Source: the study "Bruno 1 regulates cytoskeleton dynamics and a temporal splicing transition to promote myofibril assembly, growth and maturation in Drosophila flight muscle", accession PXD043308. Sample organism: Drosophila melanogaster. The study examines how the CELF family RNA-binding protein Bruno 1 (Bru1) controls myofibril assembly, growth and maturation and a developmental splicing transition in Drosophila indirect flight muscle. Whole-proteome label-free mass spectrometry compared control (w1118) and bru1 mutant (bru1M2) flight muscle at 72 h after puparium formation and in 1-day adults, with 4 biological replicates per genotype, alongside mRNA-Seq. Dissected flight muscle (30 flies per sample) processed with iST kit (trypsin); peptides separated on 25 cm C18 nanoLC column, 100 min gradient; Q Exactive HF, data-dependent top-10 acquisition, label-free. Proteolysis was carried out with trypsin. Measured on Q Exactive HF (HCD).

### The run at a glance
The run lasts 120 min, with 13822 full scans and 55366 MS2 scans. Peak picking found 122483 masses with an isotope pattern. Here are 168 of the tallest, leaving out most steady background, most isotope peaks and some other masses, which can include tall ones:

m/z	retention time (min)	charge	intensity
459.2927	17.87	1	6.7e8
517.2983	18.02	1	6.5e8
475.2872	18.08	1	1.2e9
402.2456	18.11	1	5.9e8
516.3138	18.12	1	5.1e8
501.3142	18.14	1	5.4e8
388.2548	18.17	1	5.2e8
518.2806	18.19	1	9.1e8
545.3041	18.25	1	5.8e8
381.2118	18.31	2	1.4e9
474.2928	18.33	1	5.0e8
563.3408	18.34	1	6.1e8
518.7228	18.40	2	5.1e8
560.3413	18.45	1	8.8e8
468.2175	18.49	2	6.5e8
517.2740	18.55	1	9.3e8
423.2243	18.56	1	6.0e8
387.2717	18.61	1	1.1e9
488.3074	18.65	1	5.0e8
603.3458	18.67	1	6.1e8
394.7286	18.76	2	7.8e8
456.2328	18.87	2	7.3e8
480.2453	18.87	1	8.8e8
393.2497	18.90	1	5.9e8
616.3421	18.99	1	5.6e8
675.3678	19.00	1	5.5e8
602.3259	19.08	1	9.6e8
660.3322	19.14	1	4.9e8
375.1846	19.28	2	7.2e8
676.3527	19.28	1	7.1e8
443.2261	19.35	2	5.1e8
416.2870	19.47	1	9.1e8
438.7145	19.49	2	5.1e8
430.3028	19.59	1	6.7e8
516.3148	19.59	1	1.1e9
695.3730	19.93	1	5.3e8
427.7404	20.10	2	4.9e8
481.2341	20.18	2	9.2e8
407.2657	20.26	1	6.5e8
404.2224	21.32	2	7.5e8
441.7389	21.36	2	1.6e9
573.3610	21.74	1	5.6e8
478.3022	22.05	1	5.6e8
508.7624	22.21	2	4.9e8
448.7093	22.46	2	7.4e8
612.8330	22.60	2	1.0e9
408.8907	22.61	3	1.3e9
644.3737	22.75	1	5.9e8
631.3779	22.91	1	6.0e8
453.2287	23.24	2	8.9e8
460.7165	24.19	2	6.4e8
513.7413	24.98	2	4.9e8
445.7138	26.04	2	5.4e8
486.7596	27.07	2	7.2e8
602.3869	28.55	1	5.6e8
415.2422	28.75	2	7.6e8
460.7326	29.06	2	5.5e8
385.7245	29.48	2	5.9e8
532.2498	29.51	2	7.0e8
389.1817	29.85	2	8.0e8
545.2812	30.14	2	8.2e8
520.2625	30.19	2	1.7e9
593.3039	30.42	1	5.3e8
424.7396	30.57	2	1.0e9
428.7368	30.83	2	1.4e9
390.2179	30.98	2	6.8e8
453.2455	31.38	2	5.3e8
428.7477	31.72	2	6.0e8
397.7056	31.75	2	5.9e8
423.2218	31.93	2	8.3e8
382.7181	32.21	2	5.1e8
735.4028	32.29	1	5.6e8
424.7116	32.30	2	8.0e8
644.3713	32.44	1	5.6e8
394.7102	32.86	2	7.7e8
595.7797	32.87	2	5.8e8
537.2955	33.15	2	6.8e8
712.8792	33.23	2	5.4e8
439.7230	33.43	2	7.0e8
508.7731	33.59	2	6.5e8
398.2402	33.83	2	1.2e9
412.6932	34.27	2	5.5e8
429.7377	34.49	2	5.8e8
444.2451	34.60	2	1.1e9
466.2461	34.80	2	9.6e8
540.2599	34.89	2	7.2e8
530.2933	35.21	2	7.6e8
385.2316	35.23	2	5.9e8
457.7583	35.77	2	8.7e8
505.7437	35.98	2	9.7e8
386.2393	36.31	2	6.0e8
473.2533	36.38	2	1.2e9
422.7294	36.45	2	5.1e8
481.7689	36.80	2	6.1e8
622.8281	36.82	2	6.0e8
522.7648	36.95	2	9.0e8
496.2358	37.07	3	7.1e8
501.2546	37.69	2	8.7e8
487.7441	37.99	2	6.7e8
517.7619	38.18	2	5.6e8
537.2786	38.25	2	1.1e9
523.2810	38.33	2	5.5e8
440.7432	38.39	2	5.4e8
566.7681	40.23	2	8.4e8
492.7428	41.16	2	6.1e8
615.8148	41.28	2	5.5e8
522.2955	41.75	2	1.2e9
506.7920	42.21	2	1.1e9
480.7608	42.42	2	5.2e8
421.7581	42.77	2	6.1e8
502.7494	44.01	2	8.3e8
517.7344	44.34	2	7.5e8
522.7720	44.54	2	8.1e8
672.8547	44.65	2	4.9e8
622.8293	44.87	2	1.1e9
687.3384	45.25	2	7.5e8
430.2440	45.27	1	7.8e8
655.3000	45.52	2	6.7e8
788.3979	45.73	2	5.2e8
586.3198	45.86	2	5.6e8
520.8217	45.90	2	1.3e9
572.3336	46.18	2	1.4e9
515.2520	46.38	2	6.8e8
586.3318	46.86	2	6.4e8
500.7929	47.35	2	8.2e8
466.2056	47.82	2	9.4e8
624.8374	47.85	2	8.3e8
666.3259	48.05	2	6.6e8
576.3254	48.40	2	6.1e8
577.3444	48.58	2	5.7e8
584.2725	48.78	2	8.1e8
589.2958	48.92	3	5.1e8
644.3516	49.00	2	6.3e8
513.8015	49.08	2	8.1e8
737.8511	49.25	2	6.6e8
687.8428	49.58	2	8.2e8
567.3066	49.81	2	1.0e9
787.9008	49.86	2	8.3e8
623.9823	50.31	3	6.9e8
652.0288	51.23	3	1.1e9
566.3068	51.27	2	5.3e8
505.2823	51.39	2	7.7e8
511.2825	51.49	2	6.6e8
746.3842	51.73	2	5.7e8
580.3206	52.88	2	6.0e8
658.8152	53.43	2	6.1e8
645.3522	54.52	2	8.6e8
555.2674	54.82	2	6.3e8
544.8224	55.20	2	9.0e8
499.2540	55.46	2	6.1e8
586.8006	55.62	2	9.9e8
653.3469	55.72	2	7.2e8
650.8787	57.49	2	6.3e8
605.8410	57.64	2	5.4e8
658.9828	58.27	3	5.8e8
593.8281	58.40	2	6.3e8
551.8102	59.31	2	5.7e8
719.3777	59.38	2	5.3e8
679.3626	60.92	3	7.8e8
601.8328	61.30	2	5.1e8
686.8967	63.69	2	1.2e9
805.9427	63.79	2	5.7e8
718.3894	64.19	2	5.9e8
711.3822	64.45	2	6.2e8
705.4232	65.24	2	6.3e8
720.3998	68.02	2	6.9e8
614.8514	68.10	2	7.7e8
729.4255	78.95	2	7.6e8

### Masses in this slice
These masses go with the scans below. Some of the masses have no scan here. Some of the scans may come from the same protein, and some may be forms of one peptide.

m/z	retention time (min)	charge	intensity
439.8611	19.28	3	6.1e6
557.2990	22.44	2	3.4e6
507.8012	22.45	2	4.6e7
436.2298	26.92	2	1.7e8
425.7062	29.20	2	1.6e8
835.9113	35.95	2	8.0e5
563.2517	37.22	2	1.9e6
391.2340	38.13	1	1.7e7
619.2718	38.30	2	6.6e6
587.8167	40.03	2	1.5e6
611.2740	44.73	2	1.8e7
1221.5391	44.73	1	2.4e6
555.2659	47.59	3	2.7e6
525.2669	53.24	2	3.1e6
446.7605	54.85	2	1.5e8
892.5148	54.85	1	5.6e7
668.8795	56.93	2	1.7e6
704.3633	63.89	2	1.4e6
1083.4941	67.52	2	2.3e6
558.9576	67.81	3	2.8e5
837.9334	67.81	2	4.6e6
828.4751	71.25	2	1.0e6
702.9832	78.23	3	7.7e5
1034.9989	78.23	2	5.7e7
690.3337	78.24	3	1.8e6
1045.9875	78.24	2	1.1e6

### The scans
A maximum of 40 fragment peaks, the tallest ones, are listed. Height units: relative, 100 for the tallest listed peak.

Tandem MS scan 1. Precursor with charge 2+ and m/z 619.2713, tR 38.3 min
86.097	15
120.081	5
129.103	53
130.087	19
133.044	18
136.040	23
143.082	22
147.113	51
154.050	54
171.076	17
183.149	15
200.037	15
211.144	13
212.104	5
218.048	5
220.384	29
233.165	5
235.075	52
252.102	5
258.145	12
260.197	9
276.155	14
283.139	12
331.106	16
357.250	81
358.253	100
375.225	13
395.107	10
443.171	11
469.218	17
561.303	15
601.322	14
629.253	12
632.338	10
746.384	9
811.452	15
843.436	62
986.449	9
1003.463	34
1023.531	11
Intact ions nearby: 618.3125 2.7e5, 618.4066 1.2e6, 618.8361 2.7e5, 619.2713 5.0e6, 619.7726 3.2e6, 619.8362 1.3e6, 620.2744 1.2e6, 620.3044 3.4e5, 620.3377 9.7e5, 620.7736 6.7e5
Annotated peaks: 129.103 = y1-H2O, 130.087 = y1-NH3, 133.044 = immonium C(cam), 147.113 = y1, 171.076 = b2-CH4SO, 235.075 = b2, 258.145 = y2-H2O, 276.155 = y2, 283.139 = internal PNA, 331.106 = b3-CH4SO, 375.225 = y3, 395.107 = b3, 443.171 = internal C(cam)PNA, 469.218 = internal PNAW, 561.303 = y4, 632.338 = y5, 746.384 = y6, 843.436 = y7, 986.449 = y8-NH3, 1003.463 = y8
What it could be: {"SM(ox)C(cam)PNAWVEK": "99%"}

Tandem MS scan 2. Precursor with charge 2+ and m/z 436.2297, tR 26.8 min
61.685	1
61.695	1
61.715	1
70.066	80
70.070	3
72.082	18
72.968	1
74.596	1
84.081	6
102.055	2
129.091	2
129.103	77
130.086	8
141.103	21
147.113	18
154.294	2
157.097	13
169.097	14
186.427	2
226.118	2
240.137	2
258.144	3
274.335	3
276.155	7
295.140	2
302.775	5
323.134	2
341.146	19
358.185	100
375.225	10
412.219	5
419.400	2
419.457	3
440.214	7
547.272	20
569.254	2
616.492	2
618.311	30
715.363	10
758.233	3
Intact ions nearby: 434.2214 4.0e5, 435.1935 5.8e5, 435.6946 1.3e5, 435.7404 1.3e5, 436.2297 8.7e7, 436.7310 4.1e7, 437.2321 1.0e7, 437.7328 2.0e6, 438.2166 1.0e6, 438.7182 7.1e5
Annotated peaks: 70.066 = immonium P, 72.082 = immonium V, 84.081 = immonium K-NH3, 102.055 = immonium E, 129.103 = a2, 130.086 = y1-NH3, 141.103 = internal PA-CO, 147.113 = y1, 157.097 = b2, 169.097 = internal PA, 226.118 = internal PAG, 258.144 = y2-H2O, 276.155 = y2, 341.146 = internal PAGD, 358.185 = y7 2+, 375.225 = y3, 440.214 = internal PAGDV, 547.272 = y5, 569.254 = internal PAGDVE, 618.311 = y6, 715.363 = y7
What it could be: {"GVPAGDVEK": "99%"}

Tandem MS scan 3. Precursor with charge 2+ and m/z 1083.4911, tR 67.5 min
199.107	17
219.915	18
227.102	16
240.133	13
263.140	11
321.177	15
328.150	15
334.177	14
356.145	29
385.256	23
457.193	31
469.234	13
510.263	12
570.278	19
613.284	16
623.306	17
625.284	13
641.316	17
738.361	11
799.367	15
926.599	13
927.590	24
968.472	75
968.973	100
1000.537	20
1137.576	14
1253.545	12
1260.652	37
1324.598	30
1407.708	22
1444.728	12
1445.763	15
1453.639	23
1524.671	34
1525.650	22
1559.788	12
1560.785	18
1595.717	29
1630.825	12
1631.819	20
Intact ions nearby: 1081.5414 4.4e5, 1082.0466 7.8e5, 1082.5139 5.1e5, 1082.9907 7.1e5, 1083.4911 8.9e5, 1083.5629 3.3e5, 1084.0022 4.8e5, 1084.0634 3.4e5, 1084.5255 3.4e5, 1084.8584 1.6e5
Annotated peaks: 199.107 = b2, 328.150 = b3, 356.145 = internal PEE, 457.193 = b4, 510.263 = y4, 570.278 = b5, 623.306 = b6-H2O, 625.284 = y5, 641.316 = b6, 738.361 = y6, 1253.545 = y10, 1324.598 = y11, 1453.639 = y12, 1524.671 = y13, 1595.717 = y14
What it could be: {"TPEELAAEAEQEELDDFTK via the M+1 peak": "99%"}

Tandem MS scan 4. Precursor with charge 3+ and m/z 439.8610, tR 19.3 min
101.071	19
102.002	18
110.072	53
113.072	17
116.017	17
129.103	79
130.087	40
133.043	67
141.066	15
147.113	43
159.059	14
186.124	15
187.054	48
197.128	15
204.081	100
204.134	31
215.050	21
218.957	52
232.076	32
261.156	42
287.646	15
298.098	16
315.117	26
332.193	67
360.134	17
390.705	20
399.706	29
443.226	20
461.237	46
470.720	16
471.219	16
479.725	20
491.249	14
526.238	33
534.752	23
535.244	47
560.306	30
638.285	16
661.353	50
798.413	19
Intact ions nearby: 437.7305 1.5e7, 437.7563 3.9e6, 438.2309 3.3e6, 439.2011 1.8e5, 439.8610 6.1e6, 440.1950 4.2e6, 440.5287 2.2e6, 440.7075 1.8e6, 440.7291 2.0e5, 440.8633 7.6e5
Annotated peaks: 101.071 = immonium Q, 110.072 = immonium H, 129.103 = y1-H2O, 130.087 = y1-NH3, 133.043 = a1, 147.113 = y1, 186.124 = y2-H2O, 204.081 = a2, 204.134 = y2, 232.076 = b2, 261.156 = y3, 298.098 = internal C(cam)H, 332.193 = y4, 360.134 = b3, 390.705 = y8-H2O 2+, 399.706 = y8 2+, 443.226 = y5-H2O, 461.237 = y5, 470.720 = y9-H2O 2+, 471.219 = y9-H2O 2+ iso1, 479.725 = y9 2+, 534.752 = y10-H2O 2+, 535.244 = y10-NH3 2+, 560.306 = y6, 661.353 = y7, 798.413 = y8
What it could be: {"C(cam)AQC(cam)HTVEAGGK": "99%"}

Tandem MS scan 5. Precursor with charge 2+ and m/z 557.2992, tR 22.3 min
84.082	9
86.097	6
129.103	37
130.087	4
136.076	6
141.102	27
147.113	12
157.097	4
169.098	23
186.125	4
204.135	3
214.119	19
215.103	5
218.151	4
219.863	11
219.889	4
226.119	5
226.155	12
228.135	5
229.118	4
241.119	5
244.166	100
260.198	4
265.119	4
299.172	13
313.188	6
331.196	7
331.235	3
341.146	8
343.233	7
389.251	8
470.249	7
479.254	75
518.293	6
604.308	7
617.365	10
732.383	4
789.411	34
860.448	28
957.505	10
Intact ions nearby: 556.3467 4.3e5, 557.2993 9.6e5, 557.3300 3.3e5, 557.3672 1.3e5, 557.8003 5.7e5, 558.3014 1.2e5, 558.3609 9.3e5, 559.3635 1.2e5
Compared with scan 2, this peptide measures about 242.14 Da heavier. Recurring here: scan 2's b2 and y1. Moved by the same mass: scan 2's y2 to 518.293 (y4 here), y3 to 617.365 (y5 here), y5 to 789.411 (y7 here), y6 to 860.448 (y8 here), y7 to 957.505 (y9 here).
Annotated peaks: 84.082 = immonium K-NH3, 129.103 = a2, 130.087 = y1-NH3, 141.102 = internal PA-CO, 147.113 = y1, 157.097 = b2, 169.098 = internal PA, 186.125 = y2-H2O, 204.135 = y2, 215.103 = internal DV, 226.119 = internal PAG, 226.155 = a3, 229.118 = internal VE, 341.146 = internal PAGD, 389.251 = y3, 470.249 = y9-H2O 2+, 479.254 = y9 2+, 518.293 = y4, 617.365 = y5, 732.383 = y6, 789.411 = y7, 860.448 = y8, 957.505 = y9
What it could be: {"GVPAGDVEK(cam)GK": "75%"}

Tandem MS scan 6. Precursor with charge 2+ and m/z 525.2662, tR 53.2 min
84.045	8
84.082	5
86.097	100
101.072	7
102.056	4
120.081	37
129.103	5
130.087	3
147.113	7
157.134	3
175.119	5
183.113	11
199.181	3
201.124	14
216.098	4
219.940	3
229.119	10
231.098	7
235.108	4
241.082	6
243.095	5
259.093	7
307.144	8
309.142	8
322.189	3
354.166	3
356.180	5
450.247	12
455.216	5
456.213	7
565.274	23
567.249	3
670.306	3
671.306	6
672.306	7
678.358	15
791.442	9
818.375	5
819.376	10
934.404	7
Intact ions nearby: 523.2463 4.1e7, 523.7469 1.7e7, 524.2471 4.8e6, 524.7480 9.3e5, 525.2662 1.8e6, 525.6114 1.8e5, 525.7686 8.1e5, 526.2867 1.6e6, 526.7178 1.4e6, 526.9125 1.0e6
Annotated peaks: 84.045 = immonium E-H2O, 86.097 = immonium L/I, 101.072 = immonium Q, 102.056 = a1, 120.081 = immonium F, 175.119 = y1, 201.124 = internal LD-CO, 229.119 = internal LD, 231.098 = a2, 241.082 = b2-H2O, 259.093 = b2, 322.189 = y2, 354.166 = b3-H2O, 450.247 = y3, 565.274 = y4, 678.358 = y5, 791.442 = y6
What it could be: {"EELLDQFR": "99%"}

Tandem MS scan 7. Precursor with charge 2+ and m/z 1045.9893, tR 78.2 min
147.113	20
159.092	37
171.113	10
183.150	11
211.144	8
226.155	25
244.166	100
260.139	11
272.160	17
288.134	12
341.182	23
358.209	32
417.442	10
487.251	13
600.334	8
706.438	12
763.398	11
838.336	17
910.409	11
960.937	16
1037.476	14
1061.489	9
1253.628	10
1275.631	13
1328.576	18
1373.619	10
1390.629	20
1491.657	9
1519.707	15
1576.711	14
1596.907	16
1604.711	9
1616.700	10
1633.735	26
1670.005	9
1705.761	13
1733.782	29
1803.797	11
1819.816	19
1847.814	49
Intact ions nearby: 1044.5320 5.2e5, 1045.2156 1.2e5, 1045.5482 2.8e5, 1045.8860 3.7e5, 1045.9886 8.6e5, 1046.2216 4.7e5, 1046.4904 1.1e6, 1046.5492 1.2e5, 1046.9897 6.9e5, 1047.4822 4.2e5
Annotated peaks: 147.113 = y1, 159.092 = immonium W, 171.113 = b2, 226.155 = y2-H2O, 244.166 = y2, 260.139 = internal TW-CO, 272.160 = b3, 288.134 = internal TW, 341.182 = y3-NH3, 358.209 = y3, 487.251 = y4, 600.334 = y5, 763.398 = y6, 910.409 = y14 2+, 960.937 = y15 2+, 1037.476 = p-NH3 2+, 1061.489 = y8, 1275.631 = y10, 1328.576 = b11, 1373.619 = y11-NH3, 1491.657 = b12, 1519.707 = y12, 1604.711 = b13, 1616.700 = y13-NH3, 1633.735 = y13, 1733.782 = b14, 1819.816 = y14, 1847.814 = b15
What it could be: {"GITWNEDTLFEYLENPK with a sodium ion in place of a proton (+21.982 Da) (unlocalised)": "90%"}

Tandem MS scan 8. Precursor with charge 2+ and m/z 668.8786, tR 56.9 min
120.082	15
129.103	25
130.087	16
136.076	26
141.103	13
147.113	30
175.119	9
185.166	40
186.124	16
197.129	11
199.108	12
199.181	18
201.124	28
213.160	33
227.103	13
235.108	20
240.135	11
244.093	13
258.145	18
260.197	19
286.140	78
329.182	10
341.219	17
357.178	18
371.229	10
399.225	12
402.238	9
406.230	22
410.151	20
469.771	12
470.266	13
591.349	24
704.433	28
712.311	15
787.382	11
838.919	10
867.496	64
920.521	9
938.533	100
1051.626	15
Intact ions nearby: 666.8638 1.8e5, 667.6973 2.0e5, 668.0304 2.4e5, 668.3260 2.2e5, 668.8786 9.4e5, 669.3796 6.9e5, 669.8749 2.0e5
Annotated peaks: 129.103 = y1-H2O, 130.087 = y1-NH3, 136.076 = immonium Y, 147.113 = y1, 235.108 = internal AY, 258.145 = a3, 286.140 = b3, 371.229 = a4, 399.225 = b4, 406.230 = y4, 469.771 = y8 2+, 470.266 = b5, 591.349 = y5, 704.433 = y6, 867.496 = y7, 920.521 = y8-H2O, 938.533 = y8, 1051.626 = y9
What it could be: {"GDLIAYLK(cam)SATK": "90%"}

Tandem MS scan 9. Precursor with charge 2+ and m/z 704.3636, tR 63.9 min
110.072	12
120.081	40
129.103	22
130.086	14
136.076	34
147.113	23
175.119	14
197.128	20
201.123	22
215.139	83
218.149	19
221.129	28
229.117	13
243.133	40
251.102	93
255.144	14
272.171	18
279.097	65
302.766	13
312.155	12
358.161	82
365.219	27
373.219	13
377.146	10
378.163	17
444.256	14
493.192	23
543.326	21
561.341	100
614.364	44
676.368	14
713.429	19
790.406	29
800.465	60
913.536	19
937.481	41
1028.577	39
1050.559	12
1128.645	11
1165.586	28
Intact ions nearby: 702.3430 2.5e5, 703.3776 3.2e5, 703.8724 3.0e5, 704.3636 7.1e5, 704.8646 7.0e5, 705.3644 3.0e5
Annotated peaks: 120.081 = immonium F, 129.103 = y1-H2O, 130.086 = y1-NH3, 147.113 = y1, 197.128 = internal PV, 201.123 = y2-NH3, 215.139 = a2, 218.149 = y2, 229.117 = internal DL, 243.133 = b2, 312.155 = internal DPV, 358.161 = b3, 365.219 = y3, 377.146 = internal FND, 561.341 = y5, 676.368 = y6, 790.406 = y7, 937.481 = y8, 1050.559 = y9, 1165.586 = y10
What it could be: {"IEDLFNDPVFAK": "99%"}

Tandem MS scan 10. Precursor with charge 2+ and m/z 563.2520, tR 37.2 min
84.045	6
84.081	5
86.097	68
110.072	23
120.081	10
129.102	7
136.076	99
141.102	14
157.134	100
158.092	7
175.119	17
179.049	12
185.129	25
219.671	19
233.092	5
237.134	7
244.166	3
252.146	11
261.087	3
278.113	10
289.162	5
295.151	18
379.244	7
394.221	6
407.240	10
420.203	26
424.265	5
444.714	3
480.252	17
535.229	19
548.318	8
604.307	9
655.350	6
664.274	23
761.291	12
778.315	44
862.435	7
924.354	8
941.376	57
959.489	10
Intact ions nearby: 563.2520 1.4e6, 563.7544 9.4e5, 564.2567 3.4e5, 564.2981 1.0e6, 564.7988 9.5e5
Annotated peaks: 84.045 = immonium E-H2O, 86.097 = immonium L/I, 136.076 = immonium Y, 157.134 = a2, 158.092 = y1-NH3, 175.119 = y1, 185.129 = b2, 278.113 = internal YN, 289.162 = y2, 420.203 = y3, 535.229 = y4, 664.274 = y5, 761.291 = y6-NH3, 778.315 = y6, 924.354 = y7-NH3, 941.376 = y7
What it could be: {"AIYNEDMNR": "99%"}

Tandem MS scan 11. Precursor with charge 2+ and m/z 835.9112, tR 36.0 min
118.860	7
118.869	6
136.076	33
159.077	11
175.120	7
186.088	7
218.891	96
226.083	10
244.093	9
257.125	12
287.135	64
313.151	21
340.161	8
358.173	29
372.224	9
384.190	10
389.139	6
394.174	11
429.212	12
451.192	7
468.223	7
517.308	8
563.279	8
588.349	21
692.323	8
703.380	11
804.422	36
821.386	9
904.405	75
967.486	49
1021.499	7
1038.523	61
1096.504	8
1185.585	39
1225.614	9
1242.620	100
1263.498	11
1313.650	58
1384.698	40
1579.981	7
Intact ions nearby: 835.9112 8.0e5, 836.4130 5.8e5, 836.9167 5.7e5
Annotated peaks: 136.076 = immonium Y, 159.077 = b2, 186.088 = internal GQ, 257.125 = internal GQA, 287.135 = b3, 340.161 = b4-H2O, 358.173 = b4, 429.212 = b5, 468.223 = b6-H2O, 517.308 = y4, 588.349 = y5, 703.380 = y6, 804.422 = y7, 967.486 = y8, 1021.499 = y9-NH3, 1038.523 = y9, 1185.585 = y10, 1242.620 = y11, 1313.650 = y12, 1384.698 = y13
What it could be: {"TGQAAGFAYTDANK(cam)AK": "70%"}

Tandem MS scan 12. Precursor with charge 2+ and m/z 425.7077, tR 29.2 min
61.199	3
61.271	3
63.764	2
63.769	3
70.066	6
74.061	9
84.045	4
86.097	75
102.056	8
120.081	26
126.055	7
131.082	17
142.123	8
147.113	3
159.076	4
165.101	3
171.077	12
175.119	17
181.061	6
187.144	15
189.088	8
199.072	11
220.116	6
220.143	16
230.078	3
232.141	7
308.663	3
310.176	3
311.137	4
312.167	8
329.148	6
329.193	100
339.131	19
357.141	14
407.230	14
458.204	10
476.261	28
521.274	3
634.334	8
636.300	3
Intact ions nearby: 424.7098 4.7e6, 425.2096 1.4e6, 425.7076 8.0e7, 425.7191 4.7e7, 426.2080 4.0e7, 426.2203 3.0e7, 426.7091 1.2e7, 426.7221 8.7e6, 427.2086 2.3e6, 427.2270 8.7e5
Annotated peaks: 70.066 = immonium P, 74.061 = immonium T, 84.045 = immonium E-H2O, 102.056 = a1, 120.081 = immonium F, 131.082 = internal GT-CO, 159.076 = internal GT, 175.119 = y1, 189.088 = a2, 199.072 = b2-H2O, 232.141 = y2, 308.663 = y6-H2O 2+, 312.167 = y3-NH3, 329.193 = y3, 357.141 = b4-H2O, 476.261 = y4, 634.334 = y6
What it could be: {"ESGTFPGR": "99%"}

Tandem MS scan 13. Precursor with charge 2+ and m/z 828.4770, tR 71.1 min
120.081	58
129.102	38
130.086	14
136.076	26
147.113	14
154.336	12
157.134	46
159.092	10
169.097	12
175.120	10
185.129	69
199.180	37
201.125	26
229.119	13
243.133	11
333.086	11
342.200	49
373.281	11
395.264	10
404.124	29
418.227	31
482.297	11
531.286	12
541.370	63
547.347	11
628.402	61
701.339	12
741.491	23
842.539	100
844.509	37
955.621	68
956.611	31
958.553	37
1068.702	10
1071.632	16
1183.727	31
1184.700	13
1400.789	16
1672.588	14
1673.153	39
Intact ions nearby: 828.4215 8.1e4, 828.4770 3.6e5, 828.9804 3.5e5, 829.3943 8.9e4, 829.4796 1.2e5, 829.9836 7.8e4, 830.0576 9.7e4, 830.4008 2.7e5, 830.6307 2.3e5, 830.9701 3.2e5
Annotated peaks: 129.102 = y1-H2O, 130.086 = y1-NH3, 147.113 = y1, 157.134 = a2, 169.097 = internal PA, 185.129 = b2, 201.125 = internal IS, 229.119 = internal DL, 333.086 = internal GC(cam)D, 342.200 = internal DLL, 373.281 = y3, 395.264 = internal PALL, 404.124 = internal AGC(cam)D, 541.370 = y5, 628.402 = y6, 701.339 = b7, 741.491 = y7, 842.539 = y8, 955.621 = y9, 1068.702 = y10, 1183.727 = y11, 1400.789 = y13
What it could be: {"ALAGC(cam)DLLTISPALLK": "99%"}

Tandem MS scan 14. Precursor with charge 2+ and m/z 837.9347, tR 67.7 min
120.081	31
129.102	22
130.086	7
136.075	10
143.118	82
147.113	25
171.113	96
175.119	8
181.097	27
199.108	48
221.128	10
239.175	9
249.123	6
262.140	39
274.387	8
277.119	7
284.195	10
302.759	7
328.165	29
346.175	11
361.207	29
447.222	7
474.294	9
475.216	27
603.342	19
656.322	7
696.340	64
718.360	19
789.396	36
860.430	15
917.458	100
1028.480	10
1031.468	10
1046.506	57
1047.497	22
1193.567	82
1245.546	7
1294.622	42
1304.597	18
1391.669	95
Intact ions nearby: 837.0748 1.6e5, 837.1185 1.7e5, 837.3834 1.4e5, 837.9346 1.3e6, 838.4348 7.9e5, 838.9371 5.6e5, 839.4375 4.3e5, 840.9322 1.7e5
Annotated peaks: 120.081 = immonium F, 129.102 = y1-H2O, 130.086 = y1-NH3, 143.118 = a2, 147.113 = y1, 171.113 = b2, 181.097 = internal PT-H2O, 199.108 = internal PT, 221.128 = internal TF-CO, 249.123 = internal TF, 262.140 = y2, 277.119 = internal FE, 284.195 = b3, 328.165 = internal PTF-H2O, 346.175 = internal PTF, 361.207 = y3, 474.294 = y4, 475.216 = internal PTFE, 603.342 = y5, 696.340 = y13 2+, 718.360 = y6, 789.396 = y7, 860.430 = y8, 917.458 = y9, 1028.480 = y10-H2O, 1046.506 = y10, 1193.567 = y11, 1294.622 = y12, 1391.669 = y13
What it could be: {"GILPTFEGAADEIVDK": "99%"}

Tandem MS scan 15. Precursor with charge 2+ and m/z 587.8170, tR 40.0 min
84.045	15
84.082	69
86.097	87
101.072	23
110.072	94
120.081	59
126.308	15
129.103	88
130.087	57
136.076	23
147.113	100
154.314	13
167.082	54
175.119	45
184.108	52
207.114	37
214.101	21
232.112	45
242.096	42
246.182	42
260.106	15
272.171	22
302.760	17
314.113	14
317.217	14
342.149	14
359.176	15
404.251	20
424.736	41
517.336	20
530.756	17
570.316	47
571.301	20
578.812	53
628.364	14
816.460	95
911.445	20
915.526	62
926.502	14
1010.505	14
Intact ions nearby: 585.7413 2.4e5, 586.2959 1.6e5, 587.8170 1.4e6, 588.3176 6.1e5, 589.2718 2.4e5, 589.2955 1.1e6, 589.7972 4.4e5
Annotated peaks: 84.045 = immonium Q-NH3, 84.082 = immonium K-NH3, 86.097 = immonium L/I, 101.072 = a1, 129.103 = y1-H2O, 130.087 = y1-NH3, 147.113 = y1, 232.112 = a2, 242.096 = b2-H2O, 246.182 = y2, 260.106 = b2, 317.217 = y3, 342.149 = b3-NH3, 359.176 = b3, 404.251 = y4, 517.336 = y5, 578.812 = p-H2O 2+, 628.364 = y6-NH3, 816.460 = y8, 911.445 = b9-H2O, 915.526 = y9, 1010.505 = b10-H2O
What it could be: {"QMVGNQLSAVK": "99%"}

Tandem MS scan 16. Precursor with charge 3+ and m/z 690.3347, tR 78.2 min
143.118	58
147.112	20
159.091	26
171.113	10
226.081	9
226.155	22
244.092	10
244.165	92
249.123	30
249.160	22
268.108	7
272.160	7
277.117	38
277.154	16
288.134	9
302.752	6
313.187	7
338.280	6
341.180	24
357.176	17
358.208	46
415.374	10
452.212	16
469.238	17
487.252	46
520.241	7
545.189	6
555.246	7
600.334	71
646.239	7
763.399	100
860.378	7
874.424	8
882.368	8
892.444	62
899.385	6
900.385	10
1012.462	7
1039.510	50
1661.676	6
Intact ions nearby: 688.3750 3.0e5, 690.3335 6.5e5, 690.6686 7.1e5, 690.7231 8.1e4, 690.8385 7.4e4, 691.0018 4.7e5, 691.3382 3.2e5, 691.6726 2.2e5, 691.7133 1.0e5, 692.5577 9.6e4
Against scan 7, the neutral mass is about 21.98 Da lighter. Recurring here: scan 7's b2, b3, y1, y2, y3, y4, y5 and y6. Shifted by that mass: scan 7's y8 to 1039.510.
Annotated peaks: 143.118 = a2, 147.112 = y1, 159.091 = immonium W, 171.113 = b2, 226.081 = internal NE-H2O, 226.155 = y2-H2O, 244.092 = internal NE, 244.165 = y2, 249.123 = internal FE-CO, 249.160 = internal YL-CO, 272.160 = b3, 277.117 = internal FE, 277.154 = internal YL, 288.134 = internal TW, 341.180 = y3-NH3, 357.176 = internal LEN, 358.208 = y3, 469.238 = y4-H2O, 487.252 = y4, 520.241 = internal YLEN, 600.334 = y5, 763.399 = y6, 874.424 = y7-H2O, 892.444 = y7, 899.385 = b8-H2O, 1012.462 = b9-H2O, 1039.510 = y8
What it could be: {"GITWNEDTLFEYLENPK": "99%"}

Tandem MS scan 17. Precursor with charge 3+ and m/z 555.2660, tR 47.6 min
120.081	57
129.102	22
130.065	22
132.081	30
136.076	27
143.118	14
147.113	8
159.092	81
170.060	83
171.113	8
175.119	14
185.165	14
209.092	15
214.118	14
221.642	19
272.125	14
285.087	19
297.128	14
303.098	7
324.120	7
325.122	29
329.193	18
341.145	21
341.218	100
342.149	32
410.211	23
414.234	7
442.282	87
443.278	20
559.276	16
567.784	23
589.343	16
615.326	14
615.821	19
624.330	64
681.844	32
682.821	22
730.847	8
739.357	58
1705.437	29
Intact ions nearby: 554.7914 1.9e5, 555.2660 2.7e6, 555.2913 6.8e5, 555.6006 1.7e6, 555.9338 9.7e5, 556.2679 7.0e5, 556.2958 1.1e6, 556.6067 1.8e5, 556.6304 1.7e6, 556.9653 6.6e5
Annotated peaks: 120.081 = immonium F, 159.092 = immonium W, 221.642 = y4 2+, 342.149 = b5-H2O 2+, 442.282 = y4, 589.343 = y5, 615.326 = y11-H2O 2+, 615.821 = y11-NH3 2+, 624.330 = y11 2+, 681.844 = y12 2+, 730.847 = y13-NH3 2+, 739.357 = y13 2+
What it could be: {"WDDQRESGTFPGRI": "90%"}

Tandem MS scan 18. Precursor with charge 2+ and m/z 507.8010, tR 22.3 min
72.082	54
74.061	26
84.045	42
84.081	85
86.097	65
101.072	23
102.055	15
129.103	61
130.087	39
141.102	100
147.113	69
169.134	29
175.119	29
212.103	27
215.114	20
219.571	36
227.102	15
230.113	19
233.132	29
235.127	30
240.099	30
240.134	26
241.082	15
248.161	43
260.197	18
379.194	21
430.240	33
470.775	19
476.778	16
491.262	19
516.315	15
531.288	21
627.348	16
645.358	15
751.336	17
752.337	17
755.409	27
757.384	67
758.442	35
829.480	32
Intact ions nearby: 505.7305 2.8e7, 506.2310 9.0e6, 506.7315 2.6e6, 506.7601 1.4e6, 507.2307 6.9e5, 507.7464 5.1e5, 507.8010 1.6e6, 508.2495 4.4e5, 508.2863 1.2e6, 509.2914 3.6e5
Annotated peaks: 84.045 = immonium E-H2O, 84.081 = immonium K-NH3, 86.097 = immonium L/I, 101.072 = a1, 102.055 = immonium E, 129.103 = y1-H2O, 130.087 = y1-NH3, 147.113 = y1, 240.134 = b2-NH3, 260.197 = y2, 516.315 = y4, 627.348 = b5, 645.358 = y5, 755.409 = b6, 758.442 = y6
What it could be: {"QKIEQQIK": "50%", "QKLEQQIK": "50%"}

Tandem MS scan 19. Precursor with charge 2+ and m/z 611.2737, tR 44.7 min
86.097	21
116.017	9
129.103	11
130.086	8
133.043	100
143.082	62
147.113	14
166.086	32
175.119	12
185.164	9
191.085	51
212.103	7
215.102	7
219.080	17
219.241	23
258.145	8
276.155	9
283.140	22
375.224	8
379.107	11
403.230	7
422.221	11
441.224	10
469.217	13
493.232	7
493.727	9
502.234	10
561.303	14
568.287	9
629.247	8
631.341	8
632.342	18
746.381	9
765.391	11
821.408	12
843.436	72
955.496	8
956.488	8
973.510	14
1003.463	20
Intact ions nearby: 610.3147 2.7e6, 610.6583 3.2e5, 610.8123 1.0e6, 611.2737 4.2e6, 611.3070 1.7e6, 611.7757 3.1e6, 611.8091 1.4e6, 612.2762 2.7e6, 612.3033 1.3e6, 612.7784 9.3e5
Relative to scan 1, the neutral mass is about 16.00 Da lighter. Recurring here: that scan's y1, y2, y3, y4, y5, y6, y7 and y8. Shifted by that mass: scan 1's b2 to 219.080, b3 to 379.107.
Annotated peaks: 129.103 = y1-H2O, 130.086 = y1-NH3, 133.043 = immonium C(cam), 147.113 = y1, 191.085 = a2, 212.103 = internal PN, 219.080 = b2, 258.145 = y2-H2O, 276.155 = y2, 283.140 = internal PNA, 375.224 = y3, 379.107 = b3, 422.221 = y7 2+, 469.217 = internal PNAW, 493.232 = y8-H2O 2+, 493.727 = y8-NH3 2+, 502.234 = y8 2+, 561.303 = y4, 568.287 = internal PNAWV, 632.342 = y5, 746.381 = y6, 843.436 = y7, 1003.463 = y8
What it could be: {"SMC(cam)PNAWVEK": "99%"}

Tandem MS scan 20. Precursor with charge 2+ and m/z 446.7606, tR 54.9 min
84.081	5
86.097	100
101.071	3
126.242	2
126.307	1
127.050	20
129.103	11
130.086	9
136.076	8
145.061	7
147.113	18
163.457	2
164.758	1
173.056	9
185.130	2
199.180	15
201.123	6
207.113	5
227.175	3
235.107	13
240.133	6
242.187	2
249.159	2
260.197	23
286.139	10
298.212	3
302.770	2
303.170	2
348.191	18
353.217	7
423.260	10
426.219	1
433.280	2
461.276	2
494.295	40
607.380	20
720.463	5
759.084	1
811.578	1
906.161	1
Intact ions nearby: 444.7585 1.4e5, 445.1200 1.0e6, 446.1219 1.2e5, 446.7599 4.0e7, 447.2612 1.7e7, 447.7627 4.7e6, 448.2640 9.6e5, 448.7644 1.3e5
Relative to scan 8, the neutral mass is about 444.24 Da lighter. The peaks in common include scan 8's b3 and y1. Shifted by that mass: scan 8's y6 to 260.197 (y2 here), y7 to 423.260 (y3 here), y8 to 494.295 (y4 here), y9 to 607.380 (y5 here).
Annotated peaks: 84.081 = immonium K-NH3, 86.097 = immonium L/I, 129.103 = y1-H2O, 130.086 = y1-NH3, 136.076 = immonium Y, 145.061 = a2, 147.113 = y1, 173.056 = b2, 185.130 = internal IA, 199.180 = internal LI-CO, 207.113 = internal AY-CO, 227.175 = internal LI, 235.107 = internal AY, 242.187 = y2-H2O, 260.197 = y2, 286.139 = b3, 298.212 = internal LIA, 348.191 = internal IAY, 423.260 = y3, 461.276 = internal LIAY, 494.295 = y4, 607.380 = y5, 720.463 = y6
What it could be: {"GDLIAYLK": "99%"}

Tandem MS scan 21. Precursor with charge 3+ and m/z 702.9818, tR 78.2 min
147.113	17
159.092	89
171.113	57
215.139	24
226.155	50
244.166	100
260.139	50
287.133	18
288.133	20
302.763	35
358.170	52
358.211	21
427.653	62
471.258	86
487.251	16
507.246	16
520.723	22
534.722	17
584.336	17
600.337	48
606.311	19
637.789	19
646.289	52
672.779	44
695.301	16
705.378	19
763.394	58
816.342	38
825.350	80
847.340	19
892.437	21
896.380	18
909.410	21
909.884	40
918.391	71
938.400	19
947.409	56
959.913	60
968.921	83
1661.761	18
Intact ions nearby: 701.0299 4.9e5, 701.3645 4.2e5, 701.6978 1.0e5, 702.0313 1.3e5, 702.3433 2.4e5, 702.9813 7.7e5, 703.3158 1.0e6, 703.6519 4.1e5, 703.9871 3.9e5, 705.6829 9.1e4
Compared with scan 16, this peptide measures about 37.94 Da heavier. Recurring here: that scan's b2, y1, y2, y3, y4, y5, y6 and y7.
Annotated peaks: 147.113 = y1, 159.092 = immonium W, 171.113 = b2, 215.139 = internal IT, 226.155 = y2-H2O, 244.166 = y2, 260.139 = internal TW-CO, 288.133 = internal TW, 358.211 = y3, 487.251 = y4, 600.337 = y5, 763.394 = y6, 816.342 = y13-H2O 2+, 825.350 = y13 2+, 892.437 = y7, 909.884 = y14-NH3 2+, 918.391 = y14 2+, 959.913 = y15-H2O 2+, 968.921 = y15 2+
What it could be: {"GITWNEDTLFEYLENPK and a calcium ion in place of two protons (+37.947 Da), position not fixed by the fragments": "90%"}

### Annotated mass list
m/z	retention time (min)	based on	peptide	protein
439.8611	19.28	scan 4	C(cam)AQC(cam)HTVEAGGK	Cyt-c-p
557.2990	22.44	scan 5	GVPAGDVEK(cam)GK (uncertain)	Cyt-c-p, if the peptide is right
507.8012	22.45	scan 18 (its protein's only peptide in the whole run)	QKIEQQIK (I or L uncertain)	lin (rests on one peptide)
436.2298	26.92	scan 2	GVPAGDVEK	Cyt-c-p
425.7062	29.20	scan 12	ESGTFPGR	Cytochrome c oxidase subunit 6B1 (C1C592)
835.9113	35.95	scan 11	TGQAAGFAYTDANK(cam)AK (uncertain)	Cyt-c-p, if the peptide is right
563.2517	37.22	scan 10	AIYNEDMNR	mRpS21
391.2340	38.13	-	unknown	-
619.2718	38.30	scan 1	SM(ox)C(cam)PNAWVEK	Cytochrome c oxidase subunit 6B1 (C1C592)
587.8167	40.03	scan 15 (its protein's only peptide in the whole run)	QMVGNQLSAVK	cpx (rests on one peptide)
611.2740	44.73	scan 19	SMC(cam)PNAWVEK	Cytochrome c oxidase subunit 6B1 (C1C592)
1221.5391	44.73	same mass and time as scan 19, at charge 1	SMC(cam)PNAWVEK	Cytochrome c oxidase subunit 6B1 (C1C592)
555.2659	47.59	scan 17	WDDQRESGTFPGRI	Cytochrome c oxidase subunit 6B1 (C1C592)
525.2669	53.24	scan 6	EELLDQFR	mRpS21
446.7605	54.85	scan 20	GDLIAYLK	Cyt-c-p
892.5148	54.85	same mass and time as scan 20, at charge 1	GDLIAYLK	Cyt-c-p
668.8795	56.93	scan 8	GDLIAYLK(cam)SATK	Cyt-c-p
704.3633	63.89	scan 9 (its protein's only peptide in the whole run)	IEDLFNDPVFAK	wat (rests on one peptide)
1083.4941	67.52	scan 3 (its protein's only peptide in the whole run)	TPEELAAEAEQEELDDFTK via the M+1 peak	cpx (rests on one peptide)
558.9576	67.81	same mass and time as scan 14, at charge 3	GILPTFEGAADEIVDK	Timmdc1
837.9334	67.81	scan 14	GILPTFEGAADEIVDK	Timmdc1
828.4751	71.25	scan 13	ALAGC(cam)DLLTISPALLK	Taldo
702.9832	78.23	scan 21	GITWNEDTLFEYLENPK with a calcium ion in place of two protons (+37.947 Da); the site is not settled	Cyt-c-p
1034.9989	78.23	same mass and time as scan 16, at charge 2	GITWNEDTLFEYLENPK	Cyt-c-p
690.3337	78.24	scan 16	GITWNEDTLFEYLENPK	Cyt-c-p
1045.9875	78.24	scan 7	GITWNEDTLFEYLENPK plus a sodium ion in place of a proton (+21.982 Da), site not determined	Cyt-c-p

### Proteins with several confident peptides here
- Scans 1, 12, 17 and 19: 3 peptides of Cytochrome c oxidase subunit 6B1 (CG14235-RA, C1C592). These scans cover residues 100-123 of its 123 residues.
- Scans 2, 4, 7, 8, 16, 20 and 21: 5 peptides of Cytochrome c-2 (Cyt-c-p, P84029). These scans cover residues 2-10, 19-30, 61-77 and 97-108 of its 108 residues. Scans 5 and 11 may belong here too.
- Scans 3 and 15: 2 peptides of Complexin (cpx, Q8IPM8). These scans cover residues 8-18 and 101-119 of its 142 residues.
- Scans 6 and 10: 2 peptides of Mitochondrial ribosomal protein S21, isoform A (mRpS21, Q8I0J3). These scans cover residues 32-39 and 61-69 of its 87 residues.